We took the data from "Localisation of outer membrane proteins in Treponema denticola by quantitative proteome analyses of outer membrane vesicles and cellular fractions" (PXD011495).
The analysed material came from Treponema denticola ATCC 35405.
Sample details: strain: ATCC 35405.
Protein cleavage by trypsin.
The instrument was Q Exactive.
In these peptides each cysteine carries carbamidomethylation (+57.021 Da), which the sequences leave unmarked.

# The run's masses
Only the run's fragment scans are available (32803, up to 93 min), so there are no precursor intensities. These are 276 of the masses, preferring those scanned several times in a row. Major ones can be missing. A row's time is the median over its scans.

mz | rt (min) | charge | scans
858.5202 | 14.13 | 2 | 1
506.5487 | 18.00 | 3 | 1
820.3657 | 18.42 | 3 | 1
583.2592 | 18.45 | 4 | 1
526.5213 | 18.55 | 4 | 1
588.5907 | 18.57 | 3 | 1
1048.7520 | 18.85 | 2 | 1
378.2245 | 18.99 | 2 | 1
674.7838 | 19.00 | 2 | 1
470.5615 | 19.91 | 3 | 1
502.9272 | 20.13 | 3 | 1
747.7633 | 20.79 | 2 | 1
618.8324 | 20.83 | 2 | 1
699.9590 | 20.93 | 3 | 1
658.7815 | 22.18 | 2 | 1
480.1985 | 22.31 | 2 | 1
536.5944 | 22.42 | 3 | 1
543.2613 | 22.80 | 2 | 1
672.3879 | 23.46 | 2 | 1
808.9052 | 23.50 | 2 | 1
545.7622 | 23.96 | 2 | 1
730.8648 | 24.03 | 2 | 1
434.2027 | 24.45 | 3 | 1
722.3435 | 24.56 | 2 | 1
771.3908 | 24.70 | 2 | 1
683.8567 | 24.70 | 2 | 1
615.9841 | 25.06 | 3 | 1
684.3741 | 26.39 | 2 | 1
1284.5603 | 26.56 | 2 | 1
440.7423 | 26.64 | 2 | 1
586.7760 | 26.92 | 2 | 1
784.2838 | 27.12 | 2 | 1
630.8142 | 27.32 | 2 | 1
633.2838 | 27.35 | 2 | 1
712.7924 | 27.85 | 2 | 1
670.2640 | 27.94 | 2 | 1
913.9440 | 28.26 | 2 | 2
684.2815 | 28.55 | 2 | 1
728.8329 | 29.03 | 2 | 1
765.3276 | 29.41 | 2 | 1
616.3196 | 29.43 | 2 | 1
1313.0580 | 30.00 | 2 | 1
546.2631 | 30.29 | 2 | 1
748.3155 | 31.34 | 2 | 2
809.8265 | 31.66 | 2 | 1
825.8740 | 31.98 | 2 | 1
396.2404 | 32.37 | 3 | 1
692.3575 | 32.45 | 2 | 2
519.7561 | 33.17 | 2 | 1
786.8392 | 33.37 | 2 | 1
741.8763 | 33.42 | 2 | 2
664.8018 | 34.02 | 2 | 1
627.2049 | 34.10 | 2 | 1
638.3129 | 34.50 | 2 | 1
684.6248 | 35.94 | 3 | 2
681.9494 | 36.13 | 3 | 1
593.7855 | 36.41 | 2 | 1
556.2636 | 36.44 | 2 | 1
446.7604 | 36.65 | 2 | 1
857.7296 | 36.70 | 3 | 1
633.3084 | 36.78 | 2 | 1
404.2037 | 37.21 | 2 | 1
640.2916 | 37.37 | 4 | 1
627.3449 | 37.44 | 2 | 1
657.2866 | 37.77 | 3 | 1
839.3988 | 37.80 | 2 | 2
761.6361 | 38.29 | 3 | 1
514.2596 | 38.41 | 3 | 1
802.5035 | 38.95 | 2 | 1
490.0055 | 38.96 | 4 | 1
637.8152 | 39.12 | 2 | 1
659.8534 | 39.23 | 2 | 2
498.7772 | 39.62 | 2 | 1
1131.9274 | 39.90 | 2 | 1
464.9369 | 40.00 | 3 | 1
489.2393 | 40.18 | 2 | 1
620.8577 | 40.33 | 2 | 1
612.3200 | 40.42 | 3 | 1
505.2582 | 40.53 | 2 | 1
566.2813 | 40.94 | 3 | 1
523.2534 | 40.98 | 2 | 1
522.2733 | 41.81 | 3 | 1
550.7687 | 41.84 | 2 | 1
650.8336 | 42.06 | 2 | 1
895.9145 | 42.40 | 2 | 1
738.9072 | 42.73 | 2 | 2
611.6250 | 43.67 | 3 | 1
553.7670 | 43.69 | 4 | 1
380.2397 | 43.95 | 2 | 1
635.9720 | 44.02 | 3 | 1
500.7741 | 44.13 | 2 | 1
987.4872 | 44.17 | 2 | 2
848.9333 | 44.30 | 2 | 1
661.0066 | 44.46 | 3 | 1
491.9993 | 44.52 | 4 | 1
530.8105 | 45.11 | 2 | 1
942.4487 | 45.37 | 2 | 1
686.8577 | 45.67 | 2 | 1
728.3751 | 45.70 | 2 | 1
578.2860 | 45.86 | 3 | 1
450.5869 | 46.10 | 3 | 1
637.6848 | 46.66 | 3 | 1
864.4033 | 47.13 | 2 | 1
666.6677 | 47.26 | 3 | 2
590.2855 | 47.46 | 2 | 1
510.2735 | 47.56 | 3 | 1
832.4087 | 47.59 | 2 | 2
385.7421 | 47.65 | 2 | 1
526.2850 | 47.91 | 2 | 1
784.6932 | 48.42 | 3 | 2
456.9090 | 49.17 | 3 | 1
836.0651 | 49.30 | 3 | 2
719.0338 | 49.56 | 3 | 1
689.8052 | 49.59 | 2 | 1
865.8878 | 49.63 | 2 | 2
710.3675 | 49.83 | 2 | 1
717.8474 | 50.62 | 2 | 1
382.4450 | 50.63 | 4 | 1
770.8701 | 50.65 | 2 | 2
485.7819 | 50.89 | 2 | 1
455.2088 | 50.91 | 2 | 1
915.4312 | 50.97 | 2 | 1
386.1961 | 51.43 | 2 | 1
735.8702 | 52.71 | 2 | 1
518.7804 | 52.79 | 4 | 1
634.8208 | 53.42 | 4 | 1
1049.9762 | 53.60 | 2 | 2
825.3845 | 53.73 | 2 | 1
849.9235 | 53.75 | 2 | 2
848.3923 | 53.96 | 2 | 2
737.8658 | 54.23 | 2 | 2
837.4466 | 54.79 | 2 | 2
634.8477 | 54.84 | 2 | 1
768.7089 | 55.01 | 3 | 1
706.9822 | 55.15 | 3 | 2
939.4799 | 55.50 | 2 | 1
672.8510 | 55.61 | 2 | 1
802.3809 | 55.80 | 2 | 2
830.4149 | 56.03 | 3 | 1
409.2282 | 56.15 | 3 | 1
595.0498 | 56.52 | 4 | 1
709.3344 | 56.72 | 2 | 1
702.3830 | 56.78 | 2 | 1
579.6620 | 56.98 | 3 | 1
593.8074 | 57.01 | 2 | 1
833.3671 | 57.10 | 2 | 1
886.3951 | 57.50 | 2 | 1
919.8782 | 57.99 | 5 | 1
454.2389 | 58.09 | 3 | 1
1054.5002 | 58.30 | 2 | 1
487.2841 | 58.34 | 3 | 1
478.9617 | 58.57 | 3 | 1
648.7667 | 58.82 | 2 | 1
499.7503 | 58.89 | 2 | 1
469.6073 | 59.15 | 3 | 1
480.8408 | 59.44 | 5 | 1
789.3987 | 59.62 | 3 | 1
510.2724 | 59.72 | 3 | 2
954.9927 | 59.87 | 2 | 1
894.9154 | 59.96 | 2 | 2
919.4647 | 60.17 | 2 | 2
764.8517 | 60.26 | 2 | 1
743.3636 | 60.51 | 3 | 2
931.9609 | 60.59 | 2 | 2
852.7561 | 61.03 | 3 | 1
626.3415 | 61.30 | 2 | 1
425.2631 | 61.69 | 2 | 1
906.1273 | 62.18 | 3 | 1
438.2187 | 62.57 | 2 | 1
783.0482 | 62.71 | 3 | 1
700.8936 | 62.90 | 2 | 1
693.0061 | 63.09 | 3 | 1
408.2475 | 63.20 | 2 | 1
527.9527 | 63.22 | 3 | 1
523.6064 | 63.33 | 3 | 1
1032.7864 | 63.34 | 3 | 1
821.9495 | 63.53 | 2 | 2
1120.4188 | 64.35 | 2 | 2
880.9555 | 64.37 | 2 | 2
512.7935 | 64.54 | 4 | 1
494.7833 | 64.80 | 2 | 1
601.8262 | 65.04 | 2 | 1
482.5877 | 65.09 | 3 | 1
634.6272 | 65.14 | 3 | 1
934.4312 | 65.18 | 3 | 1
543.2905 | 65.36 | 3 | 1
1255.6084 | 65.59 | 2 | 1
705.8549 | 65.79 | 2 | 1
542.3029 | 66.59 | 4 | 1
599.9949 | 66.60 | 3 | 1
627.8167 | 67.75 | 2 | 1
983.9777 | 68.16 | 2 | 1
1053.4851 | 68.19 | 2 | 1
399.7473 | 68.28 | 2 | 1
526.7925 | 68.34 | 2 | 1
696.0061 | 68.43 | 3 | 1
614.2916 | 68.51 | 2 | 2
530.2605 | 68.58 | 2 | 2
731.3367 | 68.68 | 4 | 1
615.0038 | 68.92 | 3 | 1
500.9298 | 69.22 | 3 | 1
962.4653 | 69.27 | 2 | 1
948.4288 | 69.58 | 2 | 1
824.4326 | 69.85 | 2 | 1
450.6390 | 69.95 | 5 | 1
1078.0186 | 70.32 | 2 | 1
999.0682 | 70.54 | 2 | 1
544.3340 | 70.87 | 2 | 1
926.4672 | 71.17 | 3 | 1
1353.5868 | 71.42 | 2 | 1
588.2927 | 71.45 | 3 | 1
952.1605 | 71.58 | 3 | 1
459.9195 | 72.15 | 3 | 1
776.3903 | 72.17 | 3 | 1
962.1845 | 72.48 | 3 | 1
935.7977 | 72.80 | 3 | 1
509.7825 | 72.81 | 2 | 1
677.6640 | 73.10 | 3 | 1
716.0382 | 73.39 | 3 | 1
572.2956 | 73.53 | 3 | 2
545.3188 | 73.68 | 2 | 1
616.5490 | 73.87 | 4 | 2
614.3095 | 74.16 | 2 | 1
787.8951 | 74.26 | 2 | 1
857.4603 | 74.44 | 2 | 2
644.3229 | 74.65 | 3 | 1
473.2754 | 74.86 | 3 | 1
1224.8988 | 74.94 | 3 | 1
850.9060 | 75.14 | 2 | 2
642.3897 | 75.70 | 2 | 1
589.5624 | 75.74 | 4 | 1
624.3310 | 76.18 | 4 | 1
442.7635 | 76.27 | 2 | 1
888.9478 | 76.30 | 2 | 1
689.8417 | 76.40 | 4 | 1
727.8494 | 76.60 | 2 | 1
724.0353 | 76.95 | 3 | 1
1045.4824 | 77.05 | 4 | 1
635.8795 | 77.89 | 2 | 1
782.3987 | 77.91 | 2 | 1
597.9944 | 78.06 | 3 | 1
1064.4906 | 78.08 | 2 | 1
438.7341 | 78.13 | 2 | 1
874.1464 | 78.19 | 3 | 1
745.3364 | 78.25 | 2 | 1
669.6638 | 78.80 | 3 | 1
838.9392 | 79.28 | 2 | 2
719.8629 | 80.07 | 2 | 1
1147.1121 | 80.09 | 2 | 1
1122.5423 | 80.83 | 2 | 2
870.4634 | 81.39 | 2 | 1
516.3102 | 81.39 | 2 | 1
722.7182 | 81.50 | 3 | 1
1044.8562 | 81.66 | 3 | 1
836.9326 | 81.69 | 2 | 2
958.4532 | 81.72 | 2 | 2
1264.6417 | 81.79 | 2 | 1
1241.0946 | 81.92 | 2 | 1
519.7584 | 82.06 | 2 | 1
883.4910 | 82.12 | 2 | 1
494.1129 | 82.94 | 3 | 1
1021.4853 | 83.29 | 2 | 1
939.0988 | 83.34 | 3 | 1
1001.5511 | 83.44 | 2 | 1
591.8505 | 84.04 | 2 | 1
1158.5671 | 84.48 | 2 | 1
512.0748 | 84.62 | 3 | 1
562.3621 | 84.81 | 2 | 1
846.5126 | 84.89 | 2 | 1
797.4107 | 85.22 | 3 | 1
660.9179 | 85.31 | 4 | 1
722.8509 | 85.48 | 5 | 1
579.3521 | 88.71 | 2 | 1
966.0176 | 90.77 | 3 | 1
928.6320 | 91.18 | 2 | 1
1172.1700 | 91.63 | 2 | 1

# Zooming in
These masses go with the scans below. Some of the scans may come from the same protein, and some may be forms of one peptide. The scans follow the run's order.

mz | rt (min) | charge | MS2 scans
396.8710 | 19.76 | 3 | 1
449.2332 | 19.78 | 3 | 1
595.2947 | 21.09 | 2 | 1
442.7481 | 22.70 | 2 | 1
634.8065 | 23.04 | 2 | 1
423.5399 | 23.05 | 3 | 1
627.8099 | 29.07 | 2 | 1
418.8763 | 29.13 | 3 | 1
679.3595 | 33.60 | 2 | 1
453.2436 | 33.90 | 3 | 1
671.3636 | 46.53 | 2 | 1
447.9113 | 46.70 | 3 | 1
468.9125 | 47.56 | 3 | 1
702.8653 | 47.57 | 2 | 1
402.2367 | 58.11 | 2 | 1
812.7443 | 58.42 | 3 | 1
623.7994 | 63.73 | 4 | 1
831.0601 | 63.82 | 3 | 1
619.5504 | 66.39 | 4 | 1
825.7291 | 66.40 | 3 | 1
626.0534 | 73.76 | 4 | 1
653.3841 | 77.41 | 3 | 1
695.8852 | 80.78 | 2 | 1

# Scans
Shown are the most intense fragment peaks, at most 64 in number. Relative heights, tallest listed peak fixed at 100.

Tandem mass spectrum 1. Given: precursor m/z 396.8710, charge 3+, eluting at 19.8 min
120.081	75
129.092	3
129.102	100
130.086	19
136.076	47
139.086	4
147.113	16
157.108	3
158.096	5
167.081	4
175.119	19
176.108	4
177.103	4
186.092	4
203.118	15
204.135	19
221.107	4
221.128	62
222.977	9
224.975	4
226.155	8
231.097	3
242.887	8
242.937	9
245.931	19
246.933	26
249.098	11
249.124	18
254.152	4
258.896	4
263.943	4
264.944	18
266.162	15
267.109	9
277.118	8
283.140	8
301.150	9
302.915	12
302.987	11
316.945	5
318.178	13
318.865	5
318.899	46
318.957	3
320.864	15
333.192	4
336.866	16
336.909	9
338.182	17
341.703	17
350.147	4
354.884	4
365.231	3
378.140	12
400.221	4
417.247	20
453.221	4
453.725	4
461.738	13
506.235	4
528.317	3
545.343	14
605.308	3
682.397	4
Leading candidate: TFEEHKVNGK (99%)
Fragment ions: 147.113 = y1 | 204.135 = y2 | 318.178 = y3 | 417.247 = y4 | 545.343 = y5 | 682.397 = y6 | 341.703 = y6^2+ | 249.124 = b2 | 129.102 = y1-H2O | 130.086 = y1-NH3 | 301.150 = y3-NH3 | 400.221 = y4-NH3 | 528.317 = y5-NH3 | 333.192 = y6-NH3^2+ | 461.738 = y8-H2O^2+ | 221.128 = a2 | 365.231 = int HKV | 120.081 = imm F

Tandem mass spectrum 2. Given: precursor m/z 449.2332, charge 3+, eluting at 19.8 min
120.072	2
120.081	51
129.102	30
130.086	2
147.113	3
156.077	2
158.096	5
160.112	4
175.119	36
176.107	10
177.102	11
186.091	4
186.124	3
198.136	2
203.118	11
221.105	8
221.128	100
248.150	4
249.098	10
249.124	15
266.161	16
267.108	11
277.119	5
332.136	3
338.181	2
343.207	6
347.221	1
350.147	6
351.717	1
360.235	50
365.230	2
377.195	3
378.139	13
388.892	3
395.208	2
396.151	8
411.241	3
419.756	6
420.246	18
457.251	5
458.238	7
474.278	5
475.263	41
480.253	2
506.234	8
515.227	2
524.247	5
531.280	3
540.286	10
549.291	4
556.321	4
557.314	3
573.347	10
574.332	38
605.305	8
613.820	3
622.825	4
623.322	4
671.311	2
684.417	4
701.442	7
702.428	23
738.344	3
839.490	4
Compared with scan 1, this peptide measures about 157.09 Da heavier. Shared peaks include that scan's b2. Shifted by that mass, divided by the ion's charge: that scan's y3 to 475.263 (y4 here), y4 to 574.332 (y5 here), y5 to 702.428 (y6 here), y6 to 839.490 (y7 here), y6^2+ to 420.246 (y7^2+ here).
Leading candidate: TFEEHKVN(+0.98)GKR (99%)
Fragment ions: 175.119 = y1 | 360.235 = y3 | 475.263 = y4 | 574.332 = y5 | 702.428 = y6 | 351.717 = y6^2+ | 839.490 = y7 | 420.246 = y7^2+ | 549.291 = y9^2+ | 622.825 = y10^2+ | 249.124 = b2 | 343.207 = y3-NH3 | 457.251 = y4-H2O | 458.238 = y4-NH3 | 540.286 = y9-H2O^2+ | 613.820 = y10-H2O^2+ | 221.128 = a2 | 186.124 = int GK | 249.098 = int EH-H2O | 266.161 = int HK | 267.108 = int EH | 277.119 = int FE | 365.230 = int HKV | 377.195 = int EHK-H2O | 378.139 = int EEH-H2O | 395.208 = int EHK | 396.151 = int EEH | 524.247 = int EEHK | 120.081 = imm F | 623.322 = y10^2+ isotope

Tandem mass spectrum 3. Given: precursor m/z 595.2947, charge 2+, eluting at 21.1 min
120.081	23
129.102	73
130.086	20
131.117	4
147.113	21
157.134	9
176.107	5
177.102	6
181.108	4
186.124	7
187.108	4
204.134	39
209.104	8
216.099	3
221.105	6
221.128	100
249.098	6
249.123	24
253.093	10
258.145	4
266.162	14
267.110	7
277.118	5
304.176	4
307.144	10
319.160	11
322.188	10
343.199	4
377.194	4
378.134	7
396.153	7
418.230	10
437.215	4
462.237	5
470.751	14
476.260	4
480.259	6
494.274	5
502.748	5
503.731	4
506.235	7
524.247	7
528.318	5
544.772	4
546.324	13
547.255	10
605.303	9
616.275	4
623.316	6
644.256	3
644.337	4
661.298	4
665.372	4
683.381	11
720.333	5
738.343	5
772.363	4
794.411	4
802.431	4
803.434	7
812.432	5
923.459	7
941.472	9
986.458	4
Relative to scan 1, the neutral mass is about 0.98 Da heavier. The peaks in common include scan 1's b2, y1 and y2. Shifted by that mass: scan 1's y3 to 319.160, y4 to 418.230, y5 to 546.324, y6 to 683.381.
Leading candidate: TFEEHKVN(+0.98)GK (99%)
Fragment ions: 147.113 = y1 | 204.134 = y2 | 319.160 = y3 | 418.230 = y4 | 546.324 = y5 | 683.381 = y6 | 812.432 = y7 | 941.472 = y8 | 544.772 = y9^2+ | 249.123 = b2 | 772.363 = b6 | 986.458 = b8 | 129.102 = y1-H2O | 130.086 = y1-NH3 | 186.124 = y2-H2O | 187.108 = y2-NH3 | 794.411 = y7-H2O | 923.459 = y8-H2O | 462.237 = y8-H2O^2+ | 221.128 = a2 | 249.098 = int EH-H2O | 266.162 = int HK | 267.110 = int EH | 277.118 = int FE | 343.199 = int KVN(+0.98) | 396.153 = int EEH | 480.259 = int HKVN(+0.98) | 494.274 = int EHKV | 524.247 = int EEHK | 120.081 = imm F

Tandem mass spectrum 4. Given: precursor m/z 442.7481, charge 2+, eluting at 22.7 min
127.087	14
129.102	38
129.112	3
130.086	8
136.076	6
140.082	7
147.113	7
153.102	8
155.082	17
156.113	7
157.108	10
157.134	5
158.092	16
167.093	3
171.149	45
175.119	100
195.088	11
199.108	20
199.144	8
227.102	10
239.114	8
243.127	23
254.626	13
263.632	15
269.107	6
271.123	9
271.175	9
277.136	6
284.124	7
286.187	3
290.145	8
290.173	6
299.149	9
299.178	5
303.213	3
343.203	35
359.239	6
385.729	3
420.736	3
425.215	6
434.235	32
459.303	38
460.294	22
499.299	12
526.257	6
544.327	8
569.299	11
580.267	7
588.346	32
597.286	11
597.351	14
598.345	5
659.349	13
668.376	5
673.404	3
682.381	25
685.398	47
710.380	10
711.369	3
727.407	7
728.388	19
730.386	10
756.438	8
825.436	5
Leading candidate: RMHTALR (99%)
Fragment ions: 175.119 = y1 | 359.239 = y3 | 460.294 = y4 | 597.351 = y5 | 299.178 = y5^2+ | 728.388 = y6 | 425.215 = b3 | 526.257 = b4 | 263.632 = b4^2+ | 597.286 = b5 | 299.149 = b5^2+ | 710.380 = b6 | 157.108 = y1-H2O | 158.092 = y1-NH3 | 271.175 = y2-NH3 | 290.173 = y5-H2O^2+ | 711.369 = y6-NH3 | 271.123 = b2-NH3 | 254.626 = b4-H2O^2+ | 580.267 = b5-NH3 | 290.145 = b5-H2O^2+ | 129.112 = a1 | 569.299 = a5 | 682.381 = a6 | 434.235 = prec-NH3^2+

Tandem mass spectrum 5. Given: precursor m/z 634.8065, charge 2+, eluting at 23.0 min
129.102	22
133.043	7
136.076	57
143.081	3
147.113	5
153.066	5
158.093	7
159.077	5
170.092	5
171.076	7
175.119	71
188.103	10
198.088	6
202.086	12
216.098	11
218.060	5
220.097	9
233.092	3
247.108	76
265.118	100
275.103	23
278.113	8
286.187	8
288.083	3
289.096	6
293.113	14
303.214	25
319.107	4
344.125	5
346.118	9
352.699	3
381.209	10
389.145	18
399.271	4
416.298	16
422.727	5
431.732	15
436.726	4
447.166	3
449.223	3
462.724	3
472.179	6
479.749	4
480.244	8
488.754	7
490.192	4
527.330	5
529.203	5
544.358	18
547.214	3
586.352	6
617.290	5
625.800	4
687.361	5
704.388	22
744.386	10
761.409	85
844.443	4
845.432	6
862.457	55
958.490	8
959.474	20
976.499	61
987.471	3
Leading candidate: EYNTGCQIKR (99%)
Fragment ions: 175.119 = y1 | 303.214 = y2 | 416.298 = y3 | 544.358 = y4 | 704.388 = y5 | 352.699 = y5^2+ | 761.409 = y6 | 381.209 = y6^2+ | 862.457 = y7 | 431.732 = y7^2+ | 976.499 = y8 | 488.754 = y8^2+ | 293.113 = b2 | 158.093 = y1-NH3 | 286.187 = y2-NH3 | 399.271 = y3-NH3 | 527.330 = y4-NH3 | 687.361 = y5-NH3 | 744.386 = y6-NH3 | 844.443 = y7-H2O | 845.432 = y7-NH3 | 422.727 = y7-H2O^2+ | 958.490 = y8-H2O | 959.474 = y8-NH3 | 479.749 = y8-H2O^2+ | 480.244 = y8-NH3^2+ | 275.103 = b2-H2O | 389.145 = b3-H2O | 490.192 = b4-H2O | 547.214 = b5-H2O | 265.118 = a2 | 625.800 = prec-H2O^2+ | 159.077 = int TG | 188.103 = int NT-CO | 198.088 = int NT-H2O | 216.098 = int NT | 218.060 = int GC | 278.113 = int YN | 289.096 = int CQ | 319.107 = int TGC | 346.118 = int GCQ | 447.166 = int TGCQ | 133.043 = imm C(cam) | 136.076 = imm Y

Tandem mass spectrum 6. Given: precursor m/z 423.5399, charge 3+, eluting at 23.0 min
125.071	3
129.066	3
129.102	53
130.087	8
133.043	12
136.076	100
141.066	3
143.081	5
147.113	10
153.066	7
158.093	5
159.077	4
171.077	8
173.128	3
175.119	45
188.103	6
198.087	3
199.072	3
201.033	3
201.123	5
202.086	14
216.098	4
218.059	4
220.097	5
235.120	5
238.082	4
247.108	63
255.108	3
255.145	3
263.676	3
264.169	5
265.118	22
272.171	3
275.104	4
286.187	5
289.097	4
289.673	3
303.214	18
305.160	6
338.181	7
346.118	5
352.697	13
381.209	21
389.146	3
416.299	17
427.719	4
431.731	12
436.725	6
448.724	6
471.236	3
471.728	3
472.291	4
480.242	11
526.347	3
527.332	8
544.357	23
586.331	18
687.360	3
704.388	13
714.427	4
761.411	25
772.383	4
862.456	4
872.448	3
Same neutral mass as scan 5, in a different charge state and at about the same time. Recurring here: that scan's y3, y4, y5, y5^2+, y6, y6^2+, y7 and y7^2+.
Leading candidate: EYNTGCQIKR (99%)
Fragment ions: 175.119 = y1 | 303.214 = y2 | 416.299 = y3 | 544.357 = y4 | 704.388 = y5 | 352.697 = y5^2+ | 761.411 = y6 | 381.209 = y6^2+ | 862.456 = y7 | 431.731 = y7^2+ | 158.093 = y1-NH3 | 286.187 = y2-NH3 | 526.347 = y4-H2O | 527.332 = y4-NH3 | 264.169 = y4-NH3^2+ | 687.360 = y5-NH3 | 480.242 = y8-NH3^2+ | 275.104 = b2-H2O | 389.146 = b3-H2O | 265.118 = a2 | 141.066 = int TG-H2O | 159.077 = int TG | 188.103 = int NT-CO | 198.087 = int NT-H2O | 216.098 = int NT | 218.059 = int GC | 289.097 = int CQ | 346.118 = int GCQ | 133.043 = imm C(cam) | 136.076 = imm Y

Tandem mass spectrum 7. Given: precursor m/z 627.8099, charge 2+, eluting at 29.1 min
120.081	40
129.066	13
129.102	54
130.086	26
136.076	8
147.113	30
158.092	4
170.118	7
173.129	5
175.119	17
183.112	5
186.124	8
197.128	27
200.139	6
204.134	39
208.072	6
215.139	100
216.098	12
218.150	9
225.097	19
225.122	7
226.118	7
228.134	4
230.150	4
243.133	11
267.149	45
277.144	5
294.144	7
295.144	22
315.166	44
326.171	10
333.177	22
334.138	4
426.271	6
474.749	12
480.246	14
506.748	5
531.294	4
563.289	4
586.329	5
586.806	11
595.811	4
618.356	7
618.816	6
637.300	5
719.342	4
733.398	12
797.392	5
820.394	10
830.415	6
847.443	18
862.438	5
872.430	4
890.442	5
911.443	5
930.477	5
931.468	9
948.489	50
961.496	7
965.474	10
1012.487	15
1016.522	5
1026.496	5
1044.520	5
Leading candidate: EITNFREM(+15.99)AK (99%)
Fragment ions: 147.113 = y1 | 218.150 = y2 | 797.392 = y6 | 911.443 = y7 | 1012.487 = y8 | 506.748 = y8^2+ | 563.289 = y9^2+ | 243.133 = b2 | 890.442 = b7 | 129.102 = y1-H2O | 130.086 = y1-NH3 | 200.139 = y2-H2O | 586.329 = y5-CH4SO | 733.398 = y6-CH4SO | 847.443 = y7-CH4SO | 948.489 = y8-CH4SO | 474.749 = y8-CH4SO^2+ | 531.294 = y9-CH4SO^2+ | 225.122 = b2-H2O | 326.171 = b3-H2O | 872.430 = b7-H2O | 215.139 = a2 | 862.438 = a7 | 595.811 = prec-CH4SO^2+ | 120.081 = imm F

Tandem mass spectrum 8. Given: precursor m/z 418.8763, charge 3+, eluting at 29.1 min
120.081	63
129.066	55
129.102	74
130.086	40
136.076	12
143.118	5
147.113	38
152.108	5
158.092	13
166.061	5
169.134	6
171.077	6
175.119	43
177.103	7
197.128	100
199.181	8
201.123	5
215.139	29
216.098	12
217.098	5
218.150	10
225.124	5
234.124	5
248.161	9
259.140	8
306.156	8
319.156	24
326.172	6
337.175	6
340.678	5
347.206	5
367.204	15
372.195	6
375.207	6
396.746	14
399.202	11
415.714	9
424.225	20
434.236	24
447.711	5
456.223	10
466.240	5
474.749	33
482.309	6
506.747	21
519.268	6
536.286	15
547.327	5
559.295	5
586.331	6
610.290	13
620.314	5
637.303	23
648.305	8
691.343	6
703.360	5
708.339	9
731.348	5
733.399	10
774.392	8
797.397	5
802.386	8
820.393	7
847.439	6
The same neutral mass as scan 7, at another charge and at about the same time. Recurring here: scan 7's y1, y2, y6 and y8^2+.
Leading candidate: EITNFREM(+15.99)AK (99%)
Fragment ions: 147.113 = y1 | 218.150 = y2 | 797.397 = y6 | 399.202 = y6^2+ | 456.223 = y7^2+ | 506.747 = y8^2+ | 129.102 = y1-H2O | 130.086 = y1-NH3 | 201.123 = y2-NH3 | 586.331 = y5-CH4SO | 733.399 = y6-CH4SO | 367.204 = y6-CH4SO^2+ | 847.439 = y7-CH4SO | 424.225 = y7-CH4SO^2+ | 447.711 = y7-NH3^2+ | 474.749 = y8-CH4SO^2+ | 225.124 = b2-H2O | 326.172 = b3-H2O | 372.195 = b6-H2O^2+ | 215.139 = a2 | 519.268 = int TNFR | 120.081 = imm F
Probable second peptide in the scan: HRVEDALSATR (3+, m/z 418.89): 175.119 = y1 | 347.206 = y3 | 434.236 = y4 | 637.303 = b5 | 708.339 = b6

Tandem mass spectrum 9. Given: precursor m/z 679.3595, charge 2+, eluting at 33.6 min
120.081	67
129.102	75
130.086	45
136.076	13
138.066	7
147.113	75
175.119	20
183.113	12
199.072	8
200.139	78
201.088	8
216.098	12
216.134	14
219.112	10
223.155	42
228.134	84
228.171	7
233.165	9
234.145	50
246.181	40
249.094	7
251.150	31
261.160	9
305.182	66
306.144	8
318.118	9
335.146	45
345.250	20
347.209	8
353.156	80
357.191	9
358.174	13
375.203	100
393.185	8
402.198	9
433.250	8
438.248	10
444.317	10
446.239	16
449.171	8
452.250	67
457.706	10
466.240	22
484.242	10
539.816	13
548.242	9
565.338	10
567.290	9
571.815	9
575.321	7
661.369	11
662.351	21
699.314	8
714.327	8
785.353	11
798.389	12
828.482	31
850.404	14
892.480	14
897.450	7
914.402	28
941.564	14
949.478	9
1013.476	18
Leading candidate: SQHITM(+15.99)AEVVVK (99%)
Fragment ions: 147.113 = y1 | 246.181 = y2 | 345.250 = y3 | 444.317 = y4 | 892.480 = y8 | 571.815 = y10^2+ | 216.098 = b2 | 353.156 = b3 | 466.240 = b4 | 567.290 = b5 | 714.327 = b6 | 785.353 = b7 | 393.185 = b7^2+ | 914.402 = b8 | 457.706 = b8^2+ | 1013.476 = b9 | 129.102 = y1-H2O | 130.086 = y1-NH3 | 228.171 = y2-H2O | 828.482 = y8-CH4SO | 941.564 = y9-CH4SO | 539.816 = y10-CH4SO^2+ | 199.072 = b2-NH3 | 335.146 = b3-H2O | 850.404 = b8-CH4SO | 949.478 = b9-CH4SO | 438.248 = a4 | 449.171 = int TM(+15.99)AE

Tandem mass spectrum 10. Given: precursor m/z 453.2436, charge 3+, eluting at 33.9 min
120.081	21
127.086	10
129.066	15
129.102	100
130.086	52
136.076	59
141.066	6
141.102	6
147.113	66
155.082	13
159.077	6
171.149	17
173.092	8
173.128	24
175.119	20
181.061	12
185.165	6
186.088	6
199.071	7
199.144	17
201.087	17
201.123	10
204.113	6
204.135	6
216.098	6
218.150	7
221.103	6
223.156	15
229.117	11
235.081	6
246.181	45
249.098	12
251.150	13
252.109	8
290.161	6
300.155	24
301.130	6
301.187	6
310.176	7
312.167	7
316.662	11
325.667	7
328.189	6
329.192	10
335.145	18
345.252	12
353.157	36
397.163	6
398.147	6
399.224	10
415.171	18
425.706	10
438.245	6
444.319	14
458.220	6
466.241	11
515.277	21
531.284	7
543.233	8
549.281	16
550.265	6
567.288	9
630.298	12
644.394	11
The same neutral mass as scan 9, in a different charge state and at about the same time. The peaks in common include scan 9's b2, b3, b4, b5, y1, y2, y3 and y4.
Leading candidate: SQHITM(+15.99)AEVVVK (99%)
Fragment ions: 147.113 = y1 | 246.181 = y2 | 345.252 = y3 | 173.128 = y3^2+ | 444.319 = y4 | 644.394 = y6 | 216.098 = b2 | 353.157 = b3 | 466.241 = b4 | 567.288 = b5 | 129.102 = y1-H2O | 130.086 = y1-NH3 | 199.071 = b2-NH3 | 335.145 = b3-H2O | 549.281 = b5-H2O | 550.265 = b5-NH3 | 438.245 = a4 | 300.155 = int AEV | 310.176 = int EVV-H2O | 328.189 = int EVV | 399.224 = int AEVV

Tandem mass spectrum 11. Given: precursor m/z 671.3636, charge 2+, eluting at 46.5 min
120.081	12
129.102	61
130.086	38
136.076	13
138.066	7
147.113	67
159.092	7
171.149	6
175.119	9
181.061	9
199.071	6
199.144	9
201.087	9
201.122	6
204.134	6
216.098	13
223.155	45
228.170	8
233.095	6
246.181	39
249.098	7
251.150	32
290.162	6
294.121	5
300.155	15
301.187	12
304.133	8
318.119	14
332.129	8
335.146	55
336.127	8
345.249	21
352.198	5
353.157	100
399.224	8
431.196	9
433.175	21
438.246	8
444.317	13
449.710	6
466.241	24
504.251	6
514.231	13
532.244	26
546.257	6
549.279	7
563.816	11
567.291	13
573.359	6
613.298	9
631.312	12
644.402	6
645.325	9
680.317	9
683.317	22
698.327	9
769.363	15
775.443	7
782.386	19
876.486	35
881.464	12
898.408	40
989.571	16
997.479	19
Against scan 9, this peptide measures about 15.99 Da lighter. Recurring here: that scan's b2, b3, b4, b5, y1, y2, y3 and y4. Shifted by that mass, divided by the ion's charge: that scan's b6 to 698.327, b7 to 769.363, b8 to 898.408, b8^2+ to 449.710, b9 to 997.479.
Leading candidate: SQHITMAEVVVK (99%)
Fragment ions: 147.113 = y1 | 246.181 = y2 | 345.249 = y3 | 444.317 = y4 | 573.359 = y5 | 644.402 = y6 | 775.443 = y7 | 876.486 = y8 | 989.571 = y9 | 563.816 = y10^2+ | 216.098 = b2 | 353.157 = b3 | 466.241 = b4 | 567.291 = b5 | 698.327 = b6 | 769.363 = b7 | 898.408 = b8 | 449.710 = b8^2+ | 997.479 = b9 | 129.102 = y1-H2O | 130.086 = y1-NH3 | 228.170 = y2-H2O | 199.071 = b2-NH3 | 335.146 = b3-H2O | 336.127 = b3-NH3 | 549.279 = b5-H2O | 680.317 = b6-H2O | 438.246 = a4 | 171.149 = int VV-CO | 199.144 = int VV | 201.087 = int AE | 223.155 = int HI-CO | 233.095 = int TM | 251.150 = int HI | 300.155 = int AEV | 304.133 = int TMA | 332.129 = int MAE | 352.198 = int HIT | 399.224 = int AEVV | 431.196 = int MAEV | 433.175 = int TMAE

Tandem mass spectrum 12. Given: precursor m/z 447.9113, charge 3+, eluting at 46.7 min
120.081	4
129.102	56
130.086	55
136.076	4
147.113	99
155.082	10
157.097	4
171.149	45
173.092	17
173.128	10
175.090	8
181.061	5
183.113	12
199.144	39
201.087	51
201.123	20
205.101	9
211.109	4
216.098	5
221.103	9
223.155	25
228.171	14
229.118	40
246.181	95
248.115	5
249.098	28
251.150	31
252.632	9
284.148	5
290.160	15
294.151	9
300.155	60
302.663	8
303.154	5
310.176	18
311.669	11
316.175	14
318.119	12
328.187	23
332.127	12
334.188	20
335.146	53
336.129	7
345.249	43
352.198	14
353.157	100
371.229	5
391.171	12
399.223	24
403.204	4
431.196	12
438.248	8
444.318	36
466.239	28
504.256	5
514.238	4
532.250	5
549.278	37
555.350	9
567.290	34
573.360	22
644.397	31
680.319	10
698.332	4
The same neutral mass as scan 11, at another charge and at about the same time. Recurring here: scan 11's b5, b6, y1, y2, y3, y4, y5 and y6.
Leading candidate: SQHITMAEVVVK (99%)
Fragment ions: 147.113 = y1 | 246.181 = y2 | 345.249 = y3 | 173.128 = y3^2+ | 444.318 = y4 | 573.360 = y5 | 644.397 = y6 | 216.098 = b2 | 353.157 = b3 | 466.239 = b4 | 567.290 = b5 | 284.148 = b5^2+ | 698.332 = b6 | 129.102 = y1-H2O | 130.086 = y1-NH3 | 228.171 = y2-H2O | 555.350 = y5-H2O | 335.146 = b3-H2O | 336.129 = b3-NH3 | 549.278 = b5-H2O | 680.319 = b6-H2O | 438.248 = a4 | 171.149 = int VV-CO | 173.092 = int AE-CO | 199.144 = int VV | 201.087 = int AE | 201.123 = int EV-CO | 211.109 = int EV-H2O | 223.155 = int HI-CO | 229.118 = int EV | 251.150 = int HI | 300.155 = int AEV | 310.176 = int EVV-H2O | 328.187 = int EVV | 332.127 = int MAE | 334.188 = int HIT-H2O | 352.198 = int HIT | 399.223 = int AEVV | 431.196 = int MAEV

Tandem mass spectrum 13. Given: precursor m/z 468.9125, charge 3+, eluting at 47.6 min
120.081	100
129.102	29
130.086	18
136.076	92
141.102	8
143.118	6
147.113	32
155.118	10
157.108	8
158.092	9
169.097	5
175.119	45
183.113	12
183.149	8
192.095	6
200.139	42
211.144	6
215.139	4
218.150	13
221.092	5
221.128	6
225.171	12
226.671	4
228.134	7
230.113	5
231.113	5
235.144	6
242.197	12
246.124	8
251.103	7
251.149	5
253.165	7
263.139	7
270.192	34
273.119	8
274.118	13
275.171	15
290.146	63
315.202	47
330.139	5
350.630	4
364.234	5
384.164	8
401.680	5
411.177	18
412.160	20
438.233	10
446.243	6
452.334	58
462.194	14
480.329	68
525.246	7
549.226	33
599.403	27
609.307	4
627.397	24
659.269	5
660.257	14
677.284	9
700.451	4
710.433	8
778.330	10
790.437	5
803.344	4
Leading candidate: RIPIFTQSGDDR (99%)
Fragment ions: 175.119 = y1 | 290.146 = y2 | 462.194 = y4 | 549.226 = y5 | 677.284 = y6 | 778.330 = y7 | 270.192 = b2 | 480.329 = b4 | 627.397 = b5 | 157.108 = y1-H2O | 158.092 = y1-NH3 | 273.119 = y2-NH3 | 659.269 = y6-H2O | 660.257 = y6-NH3 | 330.139 = y6-H2O^2+ | 253.165 = b2-NH3 | 710.433 = b6-H2O | 242.197 = a2 | 452.334 = a4 | 599.403 = a5 | 183.149 = int IP-CO | 211.144 = int IP | 230.113 = int TQ | 120.081 = imm F

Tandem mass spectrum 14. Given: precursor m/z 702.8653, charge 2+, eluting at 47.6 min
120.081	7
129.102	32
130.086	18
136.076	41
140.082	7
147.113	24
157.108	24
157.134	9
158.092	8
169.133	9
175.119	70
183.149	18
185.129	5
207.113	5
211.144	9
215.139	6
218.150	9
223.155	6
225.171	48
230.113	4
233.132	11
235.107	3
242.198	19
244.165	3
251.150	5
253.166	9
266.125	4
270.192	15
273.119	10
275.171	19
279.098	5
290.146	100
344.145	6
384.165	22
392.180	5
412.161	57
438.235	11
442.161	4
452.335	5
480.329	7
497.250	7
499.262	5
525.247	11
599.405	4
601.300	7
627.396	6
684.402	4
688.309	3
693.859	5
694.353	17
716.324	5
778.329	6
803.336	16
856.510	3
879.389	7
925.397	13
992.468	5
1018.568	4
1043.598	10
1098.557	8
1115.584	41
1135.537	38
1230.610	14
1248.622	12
Same neutral mass as scan 13, at another charge and at about the same time. Recurring here: scan 13's b2, b4, b5, y1, y2 and y7.
Leading candidate: RIPIFTQSGDDR (99%)
Fragment ions: 175.119 = y1 | 290.146 = y2 | 778.329 = y7 | 925.397 = y8 | 1135.537 = y10 | 1248.622 = y11 | 270.192 = b2 | 480.329 = b4 | 627.396 = b5 | 856.510 = b7 | 1115.584 = b10 | 1230.610 = b11 | 157.108 = y1-H2O | 158.092 = y1-NH3 | 273.119 = y2-NH3 | 253.166 = b2-NH3 | 1098.557 = b10-NH3 | 242.198 = a2 | 452.335 = a4 | 599.405 = a5 | 693.859 = prec-H2O^2+ | 694.353 = prec-NH3^2+ | 183.149 = int IP-CO | 211.144 = int IP | 230.113 = int TQ | 120.081 = imm F

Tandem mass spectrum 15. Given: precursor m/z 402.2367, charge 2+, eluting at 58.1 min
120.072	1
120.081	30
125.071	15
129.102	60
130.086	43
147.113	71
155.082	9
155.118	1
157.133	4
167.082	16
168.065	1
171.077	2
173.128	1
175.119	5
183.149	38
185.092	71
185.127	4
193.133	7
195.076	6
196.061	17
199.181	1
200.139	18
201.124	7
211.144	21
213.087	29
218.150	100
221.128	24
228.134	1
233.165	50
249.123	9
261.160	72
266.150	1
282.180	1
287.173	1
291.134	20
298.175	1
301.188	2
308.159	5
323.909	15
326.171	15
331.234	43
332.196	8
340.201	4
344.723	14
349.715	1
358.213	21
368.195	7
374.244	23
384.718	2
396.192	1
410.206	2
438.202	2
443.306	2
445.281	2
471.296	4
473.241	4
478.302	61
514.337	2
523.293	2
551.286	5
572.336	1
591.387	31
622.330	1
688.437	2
Leading candidate: DPLFLAK (99%)
Fragment ions: 147.113 = y1 | 218.150 = y2 | 331.234 = y3 | 478.302 = y4 | 591.387 = y5 | 688.437 = y6 | 344.723 = y6^2+ | 213.087 = b2 | 326.171 = b3 | 473.241 = b4 | 129.102 = y1-H2O | 130.086 = y1-NH3 | 200.139 = y2-H2O | 201.124 = y2-NH3 | 195.076 = b2-H2O | 308.159 = b3-H2O | 185.092 = a2 | 298.175 = a3 | 157.133 = int LA-CO | 183.149 = int PL-CO | 185.127 = int LA | 211.144 = int PL | 233.165 = int LF-CO | 261.160 = int LF | 332.196 = int FLA | 358.213 = int PLF | 374.244 = int LFL | 445.281 = int LFLA | 471.296 = int PLFL | 120.081 = imm F

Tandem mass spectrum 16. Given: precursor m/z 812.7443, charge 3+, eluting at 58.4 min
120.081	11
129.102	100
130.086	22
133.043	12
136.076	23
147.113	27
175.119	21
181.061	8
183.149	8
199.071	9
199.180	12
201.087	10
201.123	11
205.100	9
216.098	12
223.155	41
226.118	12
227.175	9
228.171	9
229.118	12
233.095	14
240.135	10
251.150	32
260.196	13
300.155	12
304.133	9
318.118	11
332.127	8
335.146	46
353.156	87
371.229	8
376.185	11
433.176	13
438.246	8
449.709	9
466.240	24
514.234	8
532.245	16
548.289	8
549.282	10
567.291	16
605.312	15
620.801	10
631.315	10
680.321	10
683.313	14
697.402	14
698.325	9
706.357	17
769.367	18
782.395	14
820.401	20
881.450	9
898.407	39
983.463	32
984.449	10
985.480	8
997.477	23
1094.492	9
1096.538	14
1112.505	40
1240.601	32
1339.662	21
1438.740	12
Leading candidate: SQHITMAEVVVKEYNTGCQIK at M+1 (99%)
Fragment ions: 147.113 = y1 | 260.196 = y2 | 548.289 = y4 | 605.312 = y5 | 706.357 = y6 | 820.401 = y7 | 983.463 = y8 | 1112.505 = y9 | 1240.601 = y10 | 620.801 = y10^2+ | 1339.662 = y11 | 1438.740 = y12 | 985.480 = y17^2+ | 216.098 = b2 | 353.156 = b3 | 466.240 = b4 | 567.291 = b5 | 698.325 = b6 | 769.367 = b7 | 898.407 = b8 | 449.709 = b8^2+ | 997.477 = b9 | 1096.538 = b10 | 129.102 = y1-H2O | 130.086 = y1-NH3 | 371.229 = y3-NH3 | 1094.492 = y9-H2O | 199.071 = b2-NH3 | 335.146 = b3-H2O | 549.282 = b5-H2O | 680.321 = b6-H2O | 376.185 = b7-H2O^2+ | 438.246 = a4 | 201.087 = int AE | 201.123 = int EV-CO | 205.100 = int TM-CO | 223.155 = int HI-CO | 228.171 = int VK | 229.118 = int EV | 233.095 = int TM | 251.150 = int HI | 300.155 = int AEV | 304.133 = int TMA | 332.127 = int MAE | 433.176 = int TMAE | 133.043 = imm C(cam) | 136.076 = imm Y

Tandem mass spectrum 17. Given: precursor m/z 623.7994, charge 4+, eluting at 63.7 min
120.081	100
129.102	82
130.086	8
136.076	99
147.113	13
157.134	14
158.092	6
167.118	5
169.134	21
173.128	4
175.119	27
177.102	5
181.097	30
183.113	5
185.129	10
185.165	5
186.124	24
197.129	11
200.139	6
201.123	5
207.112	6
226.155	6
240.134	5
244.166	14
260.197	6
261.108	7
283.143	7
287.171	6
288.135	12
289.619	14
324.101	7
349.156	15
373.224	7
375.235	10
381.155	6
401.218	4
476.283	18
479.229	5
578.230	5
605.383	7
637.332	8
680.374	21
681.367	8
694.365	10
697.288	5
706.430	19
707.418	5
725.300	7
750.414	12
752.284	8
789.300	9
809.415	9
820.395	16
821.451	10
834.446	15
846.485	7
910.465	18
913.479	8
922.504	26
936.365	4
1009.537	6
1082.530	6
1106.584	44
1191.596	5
Leading candidate: M(+15.99)GAGHDGFFYTGKPVTEGFTSIR at M+1 (85%) or none of these (15%)
Fragment ions: 175.119 = y1 | 375.235 = y3 | 476.283 = y4 | 680.374 = y6 | 809.415 = y7 | 910.465 = y8 | 1009.537 = y9 | 1106.584 = y10 | 789.300 = b8 | 936.365 = b9 | 158.092 = y1-NH3 | 578.230 = b7-CH4SO | 725.300 = b8-CH4SO | 287.171 = int TGK | 381.155 = int AGHD | 120.081 = imm F | 136.076 = imm Y

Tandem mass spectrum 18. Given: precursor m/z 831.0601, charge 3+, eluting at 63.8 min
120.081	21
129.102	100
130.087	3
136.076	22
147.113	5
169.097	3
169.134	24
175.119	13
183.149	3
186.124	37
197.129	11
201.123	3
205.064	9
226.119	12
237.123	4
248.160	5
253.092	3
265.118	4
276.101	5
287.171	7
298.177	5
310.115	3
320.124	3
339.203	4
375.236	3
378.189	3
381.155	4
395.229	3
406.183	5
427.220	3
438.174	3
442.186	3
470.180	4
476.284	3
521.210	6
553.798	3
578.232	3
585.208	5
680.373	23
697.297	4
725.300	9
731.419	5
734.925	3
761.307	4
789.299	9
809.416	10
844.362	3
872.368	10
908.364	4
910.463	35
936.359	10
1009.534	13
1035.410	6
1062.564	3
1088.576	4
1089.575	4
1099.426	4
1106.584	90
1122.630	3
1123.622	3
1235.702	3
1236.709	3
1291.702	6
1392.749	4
Leading candidate: M(+15.99)GAGHDGFFYTGKPVTEGFTSIR (99%)
Fragment ions: 175.119 = y1 | 375.236 = y3 | 476.284 = y4 | 680.373 = y6 | 809.416 = y7 | 910.463 = y8 | 1009.534 = y9 | 1106.584 = y10 | 553.798 = y10^2+ | 1291.702 = y12 | 1392.749 = y13 | 205.064 = b2 | 276.101 = b3 | 470.180 = b5 | 585.208 = b6 | 789.299 = b8 | 936.359 = b9 | 1099.426 = b10 | 1088.576 = y10-H2O | 406.183 = b5-CH4SO | 521.210 = b6-CH4SO | 578.232 = b7-CH4SO | 725.300 = b8-CH4SO | 872.368 = b9-CH4SO | 442.186 = a5 | 761.307 = a8 | 169.134 = int PV-CO | 186.124 = int GK | 197.129 = int PV | 201.123 = int VT | 237.123 = int YT-CO | 253.092 = int HD | 265.118 = int YT | 287.171 = int TGK | 298.177 = int PVT | 310.115 = int GHD | 320.124 = int DGF | 381.155 = int AGHD | 427.220 = int PVTE | 120.081 = imm F | 136.076 = imm Y | 1089.575 = y10-H2O isotope

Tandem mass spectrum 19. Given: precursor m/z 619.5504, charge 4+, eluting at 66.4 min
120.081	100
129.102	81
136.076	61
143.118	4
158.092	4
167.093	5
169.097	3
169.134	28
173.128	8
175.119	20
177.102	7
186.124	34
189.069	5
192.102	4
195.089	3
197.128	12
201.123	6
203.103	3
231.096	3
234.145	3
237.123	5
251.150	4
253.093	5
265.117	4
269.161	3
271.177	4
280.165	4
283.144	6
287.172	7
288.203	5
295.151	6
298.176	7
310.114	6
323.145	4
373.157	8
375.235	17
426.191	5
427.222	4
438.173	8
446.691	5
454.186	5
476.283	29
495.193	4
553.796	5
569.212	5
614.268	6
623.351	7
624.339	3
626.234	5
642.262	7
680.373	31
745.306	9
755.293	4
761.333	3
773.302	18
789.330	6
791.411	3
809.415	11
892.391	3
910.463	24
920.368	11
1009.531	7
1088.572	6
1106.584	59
Relative to scan 18, the neutral mass is about 15.99 Da lighter. The peaks in common include that scan's y3, y4, y6, y7, y8, y9, y10 and y10^2+. Shifted by that mass: that scan's b5 to 454.186, b6 to 569.212, b8 to 773.302, b9 to 920.368.
Leading candidate: MGAGHDGFFYTGKPVTEGFTSIR (99%)
Fragment ions: 175.119 = y1 | 288.203 = y2 | 375.235 = y3 | 476.283 = y4 | 623.351 = y5 | 680.373 = y6 | 809.415 = y7 | 910.463 = y8 | 1009.531 = y9 | 1106.584 = y10 | 553.796 = y10^2+ | 189.069 = b2 | 454.186 = b5 | 569.212 = b6 | 626.234 = b7 | 773.302 = b8 | 920.368 = b9 | 158.092 = y1-NH3 | 271.177 = y2-NH3 | 791.411 = y7-H2O | 1088.572 = y10-H2O | 755.293 = b8-H2O | 426.191 = a5 | 745.306 = a8 | 167.093 = int GH-CO | 169.134 = int PV-CO | 173.128 = int VT-CO | 186.124 = int GK | 195.089 = int GH | 197.128 = int PV | 201.123 = int VT | 203.103 = int TE-CO | 231.096 = int TE | 237.123 = int YT-CO | 253.093 = int HD | 265.117 = int YT | 269.161 = int TGK-H2O | 280.165 = int PVT-H2O | 287.172 = int TGK | 298.176 = int PVT | 310.114 = int GHD | 323.145 = int GAGH | 427.222 = int PVTE | 120.081 = imm F | 136.076 = imm Y

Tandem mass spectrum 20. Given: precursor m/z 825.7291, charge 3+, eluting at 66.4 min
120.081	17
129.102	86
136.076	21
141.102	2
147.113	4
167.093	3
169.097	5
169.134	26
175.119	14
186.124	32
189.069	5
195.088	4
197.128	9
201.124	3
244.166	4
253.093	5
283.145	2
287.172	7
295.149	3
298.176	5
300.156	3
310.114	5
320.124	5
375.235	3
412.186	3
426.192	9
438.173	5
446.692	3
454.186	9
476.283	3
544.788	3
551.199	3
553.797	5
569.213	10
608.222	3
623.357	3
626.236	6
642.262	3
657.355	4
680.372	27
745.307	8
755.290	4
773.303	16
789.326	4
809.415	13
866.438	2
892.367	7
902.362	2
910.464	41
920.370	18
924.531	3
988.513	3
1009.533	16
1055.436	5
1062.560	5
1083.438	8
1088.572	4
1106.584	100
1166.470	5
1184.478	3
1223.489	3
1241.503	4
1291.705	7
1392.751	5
Same neutral mass as scan 19, at another charge and at about the same time. The peaks in common include that scan's y4, y5, y6, y7, y8, y9, y10 and y10^2+.
Leading candidate: MGAGHDGFFYTGKPVTEGFTSIR (99%)
Fragment ions: 175.119 = y1 | 375.235 = y3 | 476.283 = y4 | 623.357 = y5 | 680.372 = y6 | 809.415 = y7 | 910.464 = y8 | 1009.533 = y9 | 1106.584 = y10 | 553.797 = y10^2+ | 1291.705 = y12 | 1392.751 = y13 | 189.069 = b2 | 454.186 = b5 | 569.213 = b6 | 626.236 = b7 | 773.303 = b8 | 920.370 = b9 | 1083.438 = b10 | 1184.478 = b11 | 1241.503 = b12 | 1088.572 = y10-H2O | 544.788 = y10-H2O^2+ | 551.199 = b6-H2O | 608.222 = b7-H2O | 755.290 = b8-H2O | 902.362 = b9-H2O | 1166.470 = b11-H2O | 1223.489 = b12-H2O | 426.192 = a5 | 745.307 = a8 | 1055.436 = a10 | 167.093 = int GH-CO | 169.134 = int PV-CO | 186.124 = int GK | 195.088 = int GH | 197.128 = int PV | 201.124 = int VT | 253.093 = int HD | 287.172 = int TGK | 298.176 = int PVT | 310.114 = int GHD | 320.124 = int DGF | 412.186 = int FYT | 120.081 = imm F | 136.076 = imm Y

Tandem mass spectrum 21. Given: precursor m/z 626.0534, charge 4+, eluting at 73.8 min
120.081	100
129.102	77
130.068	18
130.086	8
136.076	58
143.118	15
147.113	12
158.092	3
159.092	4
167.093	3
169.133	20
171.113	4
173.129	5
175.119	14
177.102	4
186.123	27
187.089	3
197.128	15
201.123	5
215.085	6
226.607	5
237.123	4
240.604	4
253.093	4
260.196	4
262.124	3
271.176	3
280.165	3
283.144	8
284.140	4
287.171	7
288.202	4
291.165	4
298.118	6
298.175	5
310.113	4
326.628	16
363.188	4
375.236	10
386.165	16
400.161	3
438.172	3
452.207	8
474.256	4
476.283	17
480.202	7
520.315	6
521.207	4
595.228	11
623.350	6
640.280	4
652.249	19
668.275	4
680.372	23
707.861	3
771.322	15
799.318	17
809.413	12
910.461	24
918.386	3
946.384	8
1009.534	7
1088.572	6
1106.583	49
Relative to scan 19, this peptide measures about 26.01 Da heavier. Recurring here: that scan's y3, y4, y5, y6, y7, y8, y9 and y10. Shifted by that mass: that scan's b2 to 215.085, b5 to 480.202, b6 to 595.228, b7 to 652.249, b8 to 799.318.
Leading candidate: (+26.02)-MGAGHDGFFYTGKPVTEGFTSIR (85%) or none of these (15%)
Fragment ions: 175.119 = y1 | 288.202 = y2 | 375.236 = y3 | 476.283 = y4 | 623.350 = y5 | 680.372 = y6 | 809.413 = y7 | 910.461 = y8 | 1009.534 = y9 | 1106.583 = y10 | 215.085 = b2 | 480.202 = b5 | 240.604 = b5^2+ | 595.228 = b6 | 298.118 = b6^2+ | 652.249 = b7 | 326.628 = b7^2+ | 799.318 = b8 | 400.161 = b8^2+ | 946.384 = b9 | 158.092 = y1-NH3 | 271.176 = y2-NH3 | 1088.572 = y10-H2O | 130.068 = a1 | 187.089 = a2 | 452.207 = a5 | 771.322 = a8 | 918.386 = a9 | 169.133 = int PV-CO | 173.129 = int VT-CO | 186.123 = int GK | 197.128 = int PV | 201.123 = int VT | 253.093 = int HD | 280.165 = int PVT-H2O | 287.171 = int TGK | 298.175 = int PVT | 310.113 = int GHD | 120.081 = imm F | 136.076 = imm Y

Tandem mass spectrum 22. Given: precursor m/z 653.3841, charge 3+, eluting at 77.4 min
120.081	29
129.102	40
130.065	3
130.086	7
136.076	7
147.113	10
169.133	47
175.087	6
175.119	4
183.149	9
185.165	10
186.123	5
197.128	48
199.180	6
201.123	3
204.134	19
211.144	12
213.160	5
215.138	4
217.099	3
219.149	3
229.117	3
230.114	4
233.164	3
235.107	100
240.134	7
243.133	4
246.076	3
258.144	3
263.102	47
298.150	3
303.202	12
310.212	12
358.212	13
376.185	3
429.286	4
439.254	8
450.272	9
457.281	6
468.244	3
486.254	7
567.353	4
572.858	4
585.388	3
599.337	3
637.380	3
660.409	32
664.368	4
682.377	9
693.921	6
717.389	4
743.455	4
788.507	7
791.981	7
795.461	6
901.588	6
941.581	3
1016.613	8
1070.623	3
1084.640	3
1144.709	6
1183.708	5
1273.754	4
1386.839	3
Leading candidate: DFIPVIEKDIKPLFVGK (99%)
Fragment ions: 147.113 = y1 | 204.134 = y2 | 303.202 = y3 | 450.272 = y4 | 660.409 = y6 | 788.507 = y7 | 901.588 = y8 | 1016.613 = y9 | 1144.709 = y10 | 572.858 = y10^2+ | 1273.754 = y11 | 637.380 = y11^2+ | 1386.839 = y12 | 693.921 = y12^2+ | 743.455 = y13^2+ | 791.981 = y14^2+ | 263.102 = b2 | 376.185 = b3 | 129.102 = y1-H2O | 130.086 = y1-NH3 | 186.123 = y2-H2O | 235.107 = a2 | 169.133 = int PV-CO | 183.149 = int IP-CO | 185.165 = int VI-CO | 197.128 = int PV | 201.123 = int DI-CO | 211.144 = int IP | 213.160 = int VI | 215.138 = int IE-CO | 229.117 = int DI | 240.134 = int EK-H2O | 243.133 = int IE | 258.144 = int EK | 310.212 = int IPV | 358.212 = int FIP | 439.254 = int PVIE | 457.281 = int FIPV | 486.254 = int IEKD | 567.353 = int PVIEK | 682.377 = int PVIEKD | 120.081 = imm F

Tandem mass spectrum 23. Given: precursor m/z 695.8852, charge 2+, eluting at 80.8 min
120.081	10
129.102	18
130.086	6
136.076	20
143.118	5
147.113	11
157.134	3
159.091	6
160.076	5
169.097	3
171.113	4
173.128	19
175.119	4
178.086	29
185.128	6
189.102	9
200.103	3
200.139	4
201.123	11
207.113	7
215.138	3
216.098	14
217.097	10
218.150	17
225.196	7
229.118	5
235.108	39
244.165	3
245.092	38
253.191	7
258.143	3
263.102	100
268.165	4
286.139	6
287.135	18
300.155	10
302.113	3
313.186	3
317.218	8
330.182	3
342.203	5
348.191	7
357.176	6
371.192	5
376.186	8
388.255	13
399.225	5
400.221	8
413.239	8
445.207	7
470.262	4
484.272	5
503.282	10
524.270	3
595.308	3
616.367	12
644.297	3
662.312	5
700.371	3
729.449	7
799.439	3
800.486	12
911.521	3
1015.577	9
Leading candidate: (+42.01)-YGISQAILDAVAK (85%) or none of these (15%)
Fragment ions: 147.113 = y1 | 218.150 = y2 | 317.218 = y3 | 388.255 = y4 | 503.282 = y5 | 616.367 = y6 | 729.449 = y7 | 800.486 = y8 | 1015.577 = y10 | 263.102 = b2 | 376.186 = b3 | 662.312 = b6 | 129.102 = y1-H2O | 130.086 = y1-NH3 | 200.139 = y2-H2O | 201.123 = y2-NH3 | 911.521 = y9-NH3 | 245.092 = b2-H2O | 445.207 = b4-H2O | 644.297 = b6-H2O | 178.086 = a1 | 235.108 = a2 | 348.191 = a3 | 143.118 = int GI-CO | 157.134 = int AI-CO | 171.113 = int GI | 185.128 = int AI | 200.103 = int QA | 216.098 = int SQ | 229.118 = int LD | 258.143 = int GIS | 286.139 = int DAV | 287.135 = int SQA | 300.155 = int LDA | 313.186 = int QAI | 342.203 = int ILD | 357.176 = int DAVA | 399.225 = int LDAV | 400.221 = int ISQA | 413.239 = int AILD | 136.076 = imm Y

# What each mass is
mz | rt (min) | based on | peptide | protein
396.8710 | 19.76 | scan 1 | TFEEHKVNGK | methylaspartate ammonia-lyase (Q73KI3)
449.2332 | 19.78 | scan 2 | TFEEHKVN(+0.98)GKR | methylaspartate ammonia-lyase (Q73KI3)
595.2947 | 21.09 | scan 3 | TFEEHKVN(+0.98)GK | methylaspartate ammonia-lyase (Q73KI3)
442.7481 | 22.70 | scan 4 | RMHTALR | methylaspartate ammonia-lyase (Q73KI3)
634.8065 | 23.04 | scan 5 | EYNTGCQIKR | methylaspartate ammonia-lyase (Q73KI3)
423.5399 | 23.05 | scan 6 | EYNTGCQIKR | methylaspartate ammonia-lyase (Q73KI3)
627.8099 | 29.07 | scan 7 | EITNFREM(+15.99)AK | methylaspartate ammonia-lyase (Q73KI3)
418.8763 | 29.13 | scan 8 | EITNFREM(+15.99)AK | methylaspartate ammonia-lyase (Q73KI3)
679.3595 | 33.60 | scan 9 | SQHITM(+15.99)AEVVVK | methylaspartate ammonia-lyase (Q73KI3)
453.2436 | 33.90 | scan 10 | SQHITM(+15.99)AEVVVK | methylaspartate ammonia-lyase (Q73KI3)
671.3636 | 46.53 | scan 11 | SQHITMAEVVVK | methylaspartate ammonia-lyase (Q73KI3)
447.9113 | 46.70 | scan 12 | SQHITMAEVVVK | methylaspartate ammonia-lyase (Q73KI3)
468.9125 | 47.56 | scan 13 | RIPIFTQSGDDR | methylaspartate ammonia-lyase (Q73KI3)
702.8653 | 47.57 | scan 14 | RIPIFTQSGDDR | methylaspartate ammonia-lyase (Q73KI3)
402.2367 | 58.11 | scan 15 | DPLFLAK | methylaspartate ammonia-lyase (Q73KI3)
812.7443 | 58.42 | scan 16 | SQHITMAEVVVKEYNTGCQIK at M+1 | methylaspartate ammonia-lyase (Q73KI3)
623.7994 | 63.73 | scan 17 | M(+15.99)GAGHDGFFYTGKPVTEGFTSIR at M+1 | methylaspartate ammonia-lyase (Q73KI3)
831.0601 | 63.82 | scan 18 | M(+15.99)GAGHDGFFYTGKPVTEGFTSIR | methylaspartate ammonia-lyase (Q73KI3)
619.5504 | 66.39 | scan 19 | MGAGHDGFFYTGKPVTEGFTSIR | methylaspartate ammonia-lyase (Q73KI3)
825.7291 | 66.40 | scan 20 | MGAGHDGFFYTGKPVTEGFTSIR | methylaspartate ammonia-lyase (Q73KI3)
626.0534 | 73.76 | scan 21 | (+26.02)-MGAGHDGFFYTGKPVTEGFTSIR | methylaspartate ammonia-lyase (Q73KI3)
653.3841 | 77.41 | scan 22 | DFIPVIEKDIKPLFVGK | methylaspartate ammonia-lyase (Q73KI3)
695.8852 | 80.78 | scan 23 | (+42.01)-YGISQAILDAVAK | methylaspartate ammonia-lyase (Q73KI3)

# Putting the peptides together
- Scans 1, 2, 3, 4, 5, 6, 7, 8, 9, 10, 11, 12, 13, 14, 15, 16, 17, 18, 19, 20, 21, 22 and 23: 12 peptides of methylaspartate ammonia-lyase (TDE_2235, Q73KI3). These scans cover residues 25-47 and 81-177 of its 412 residues.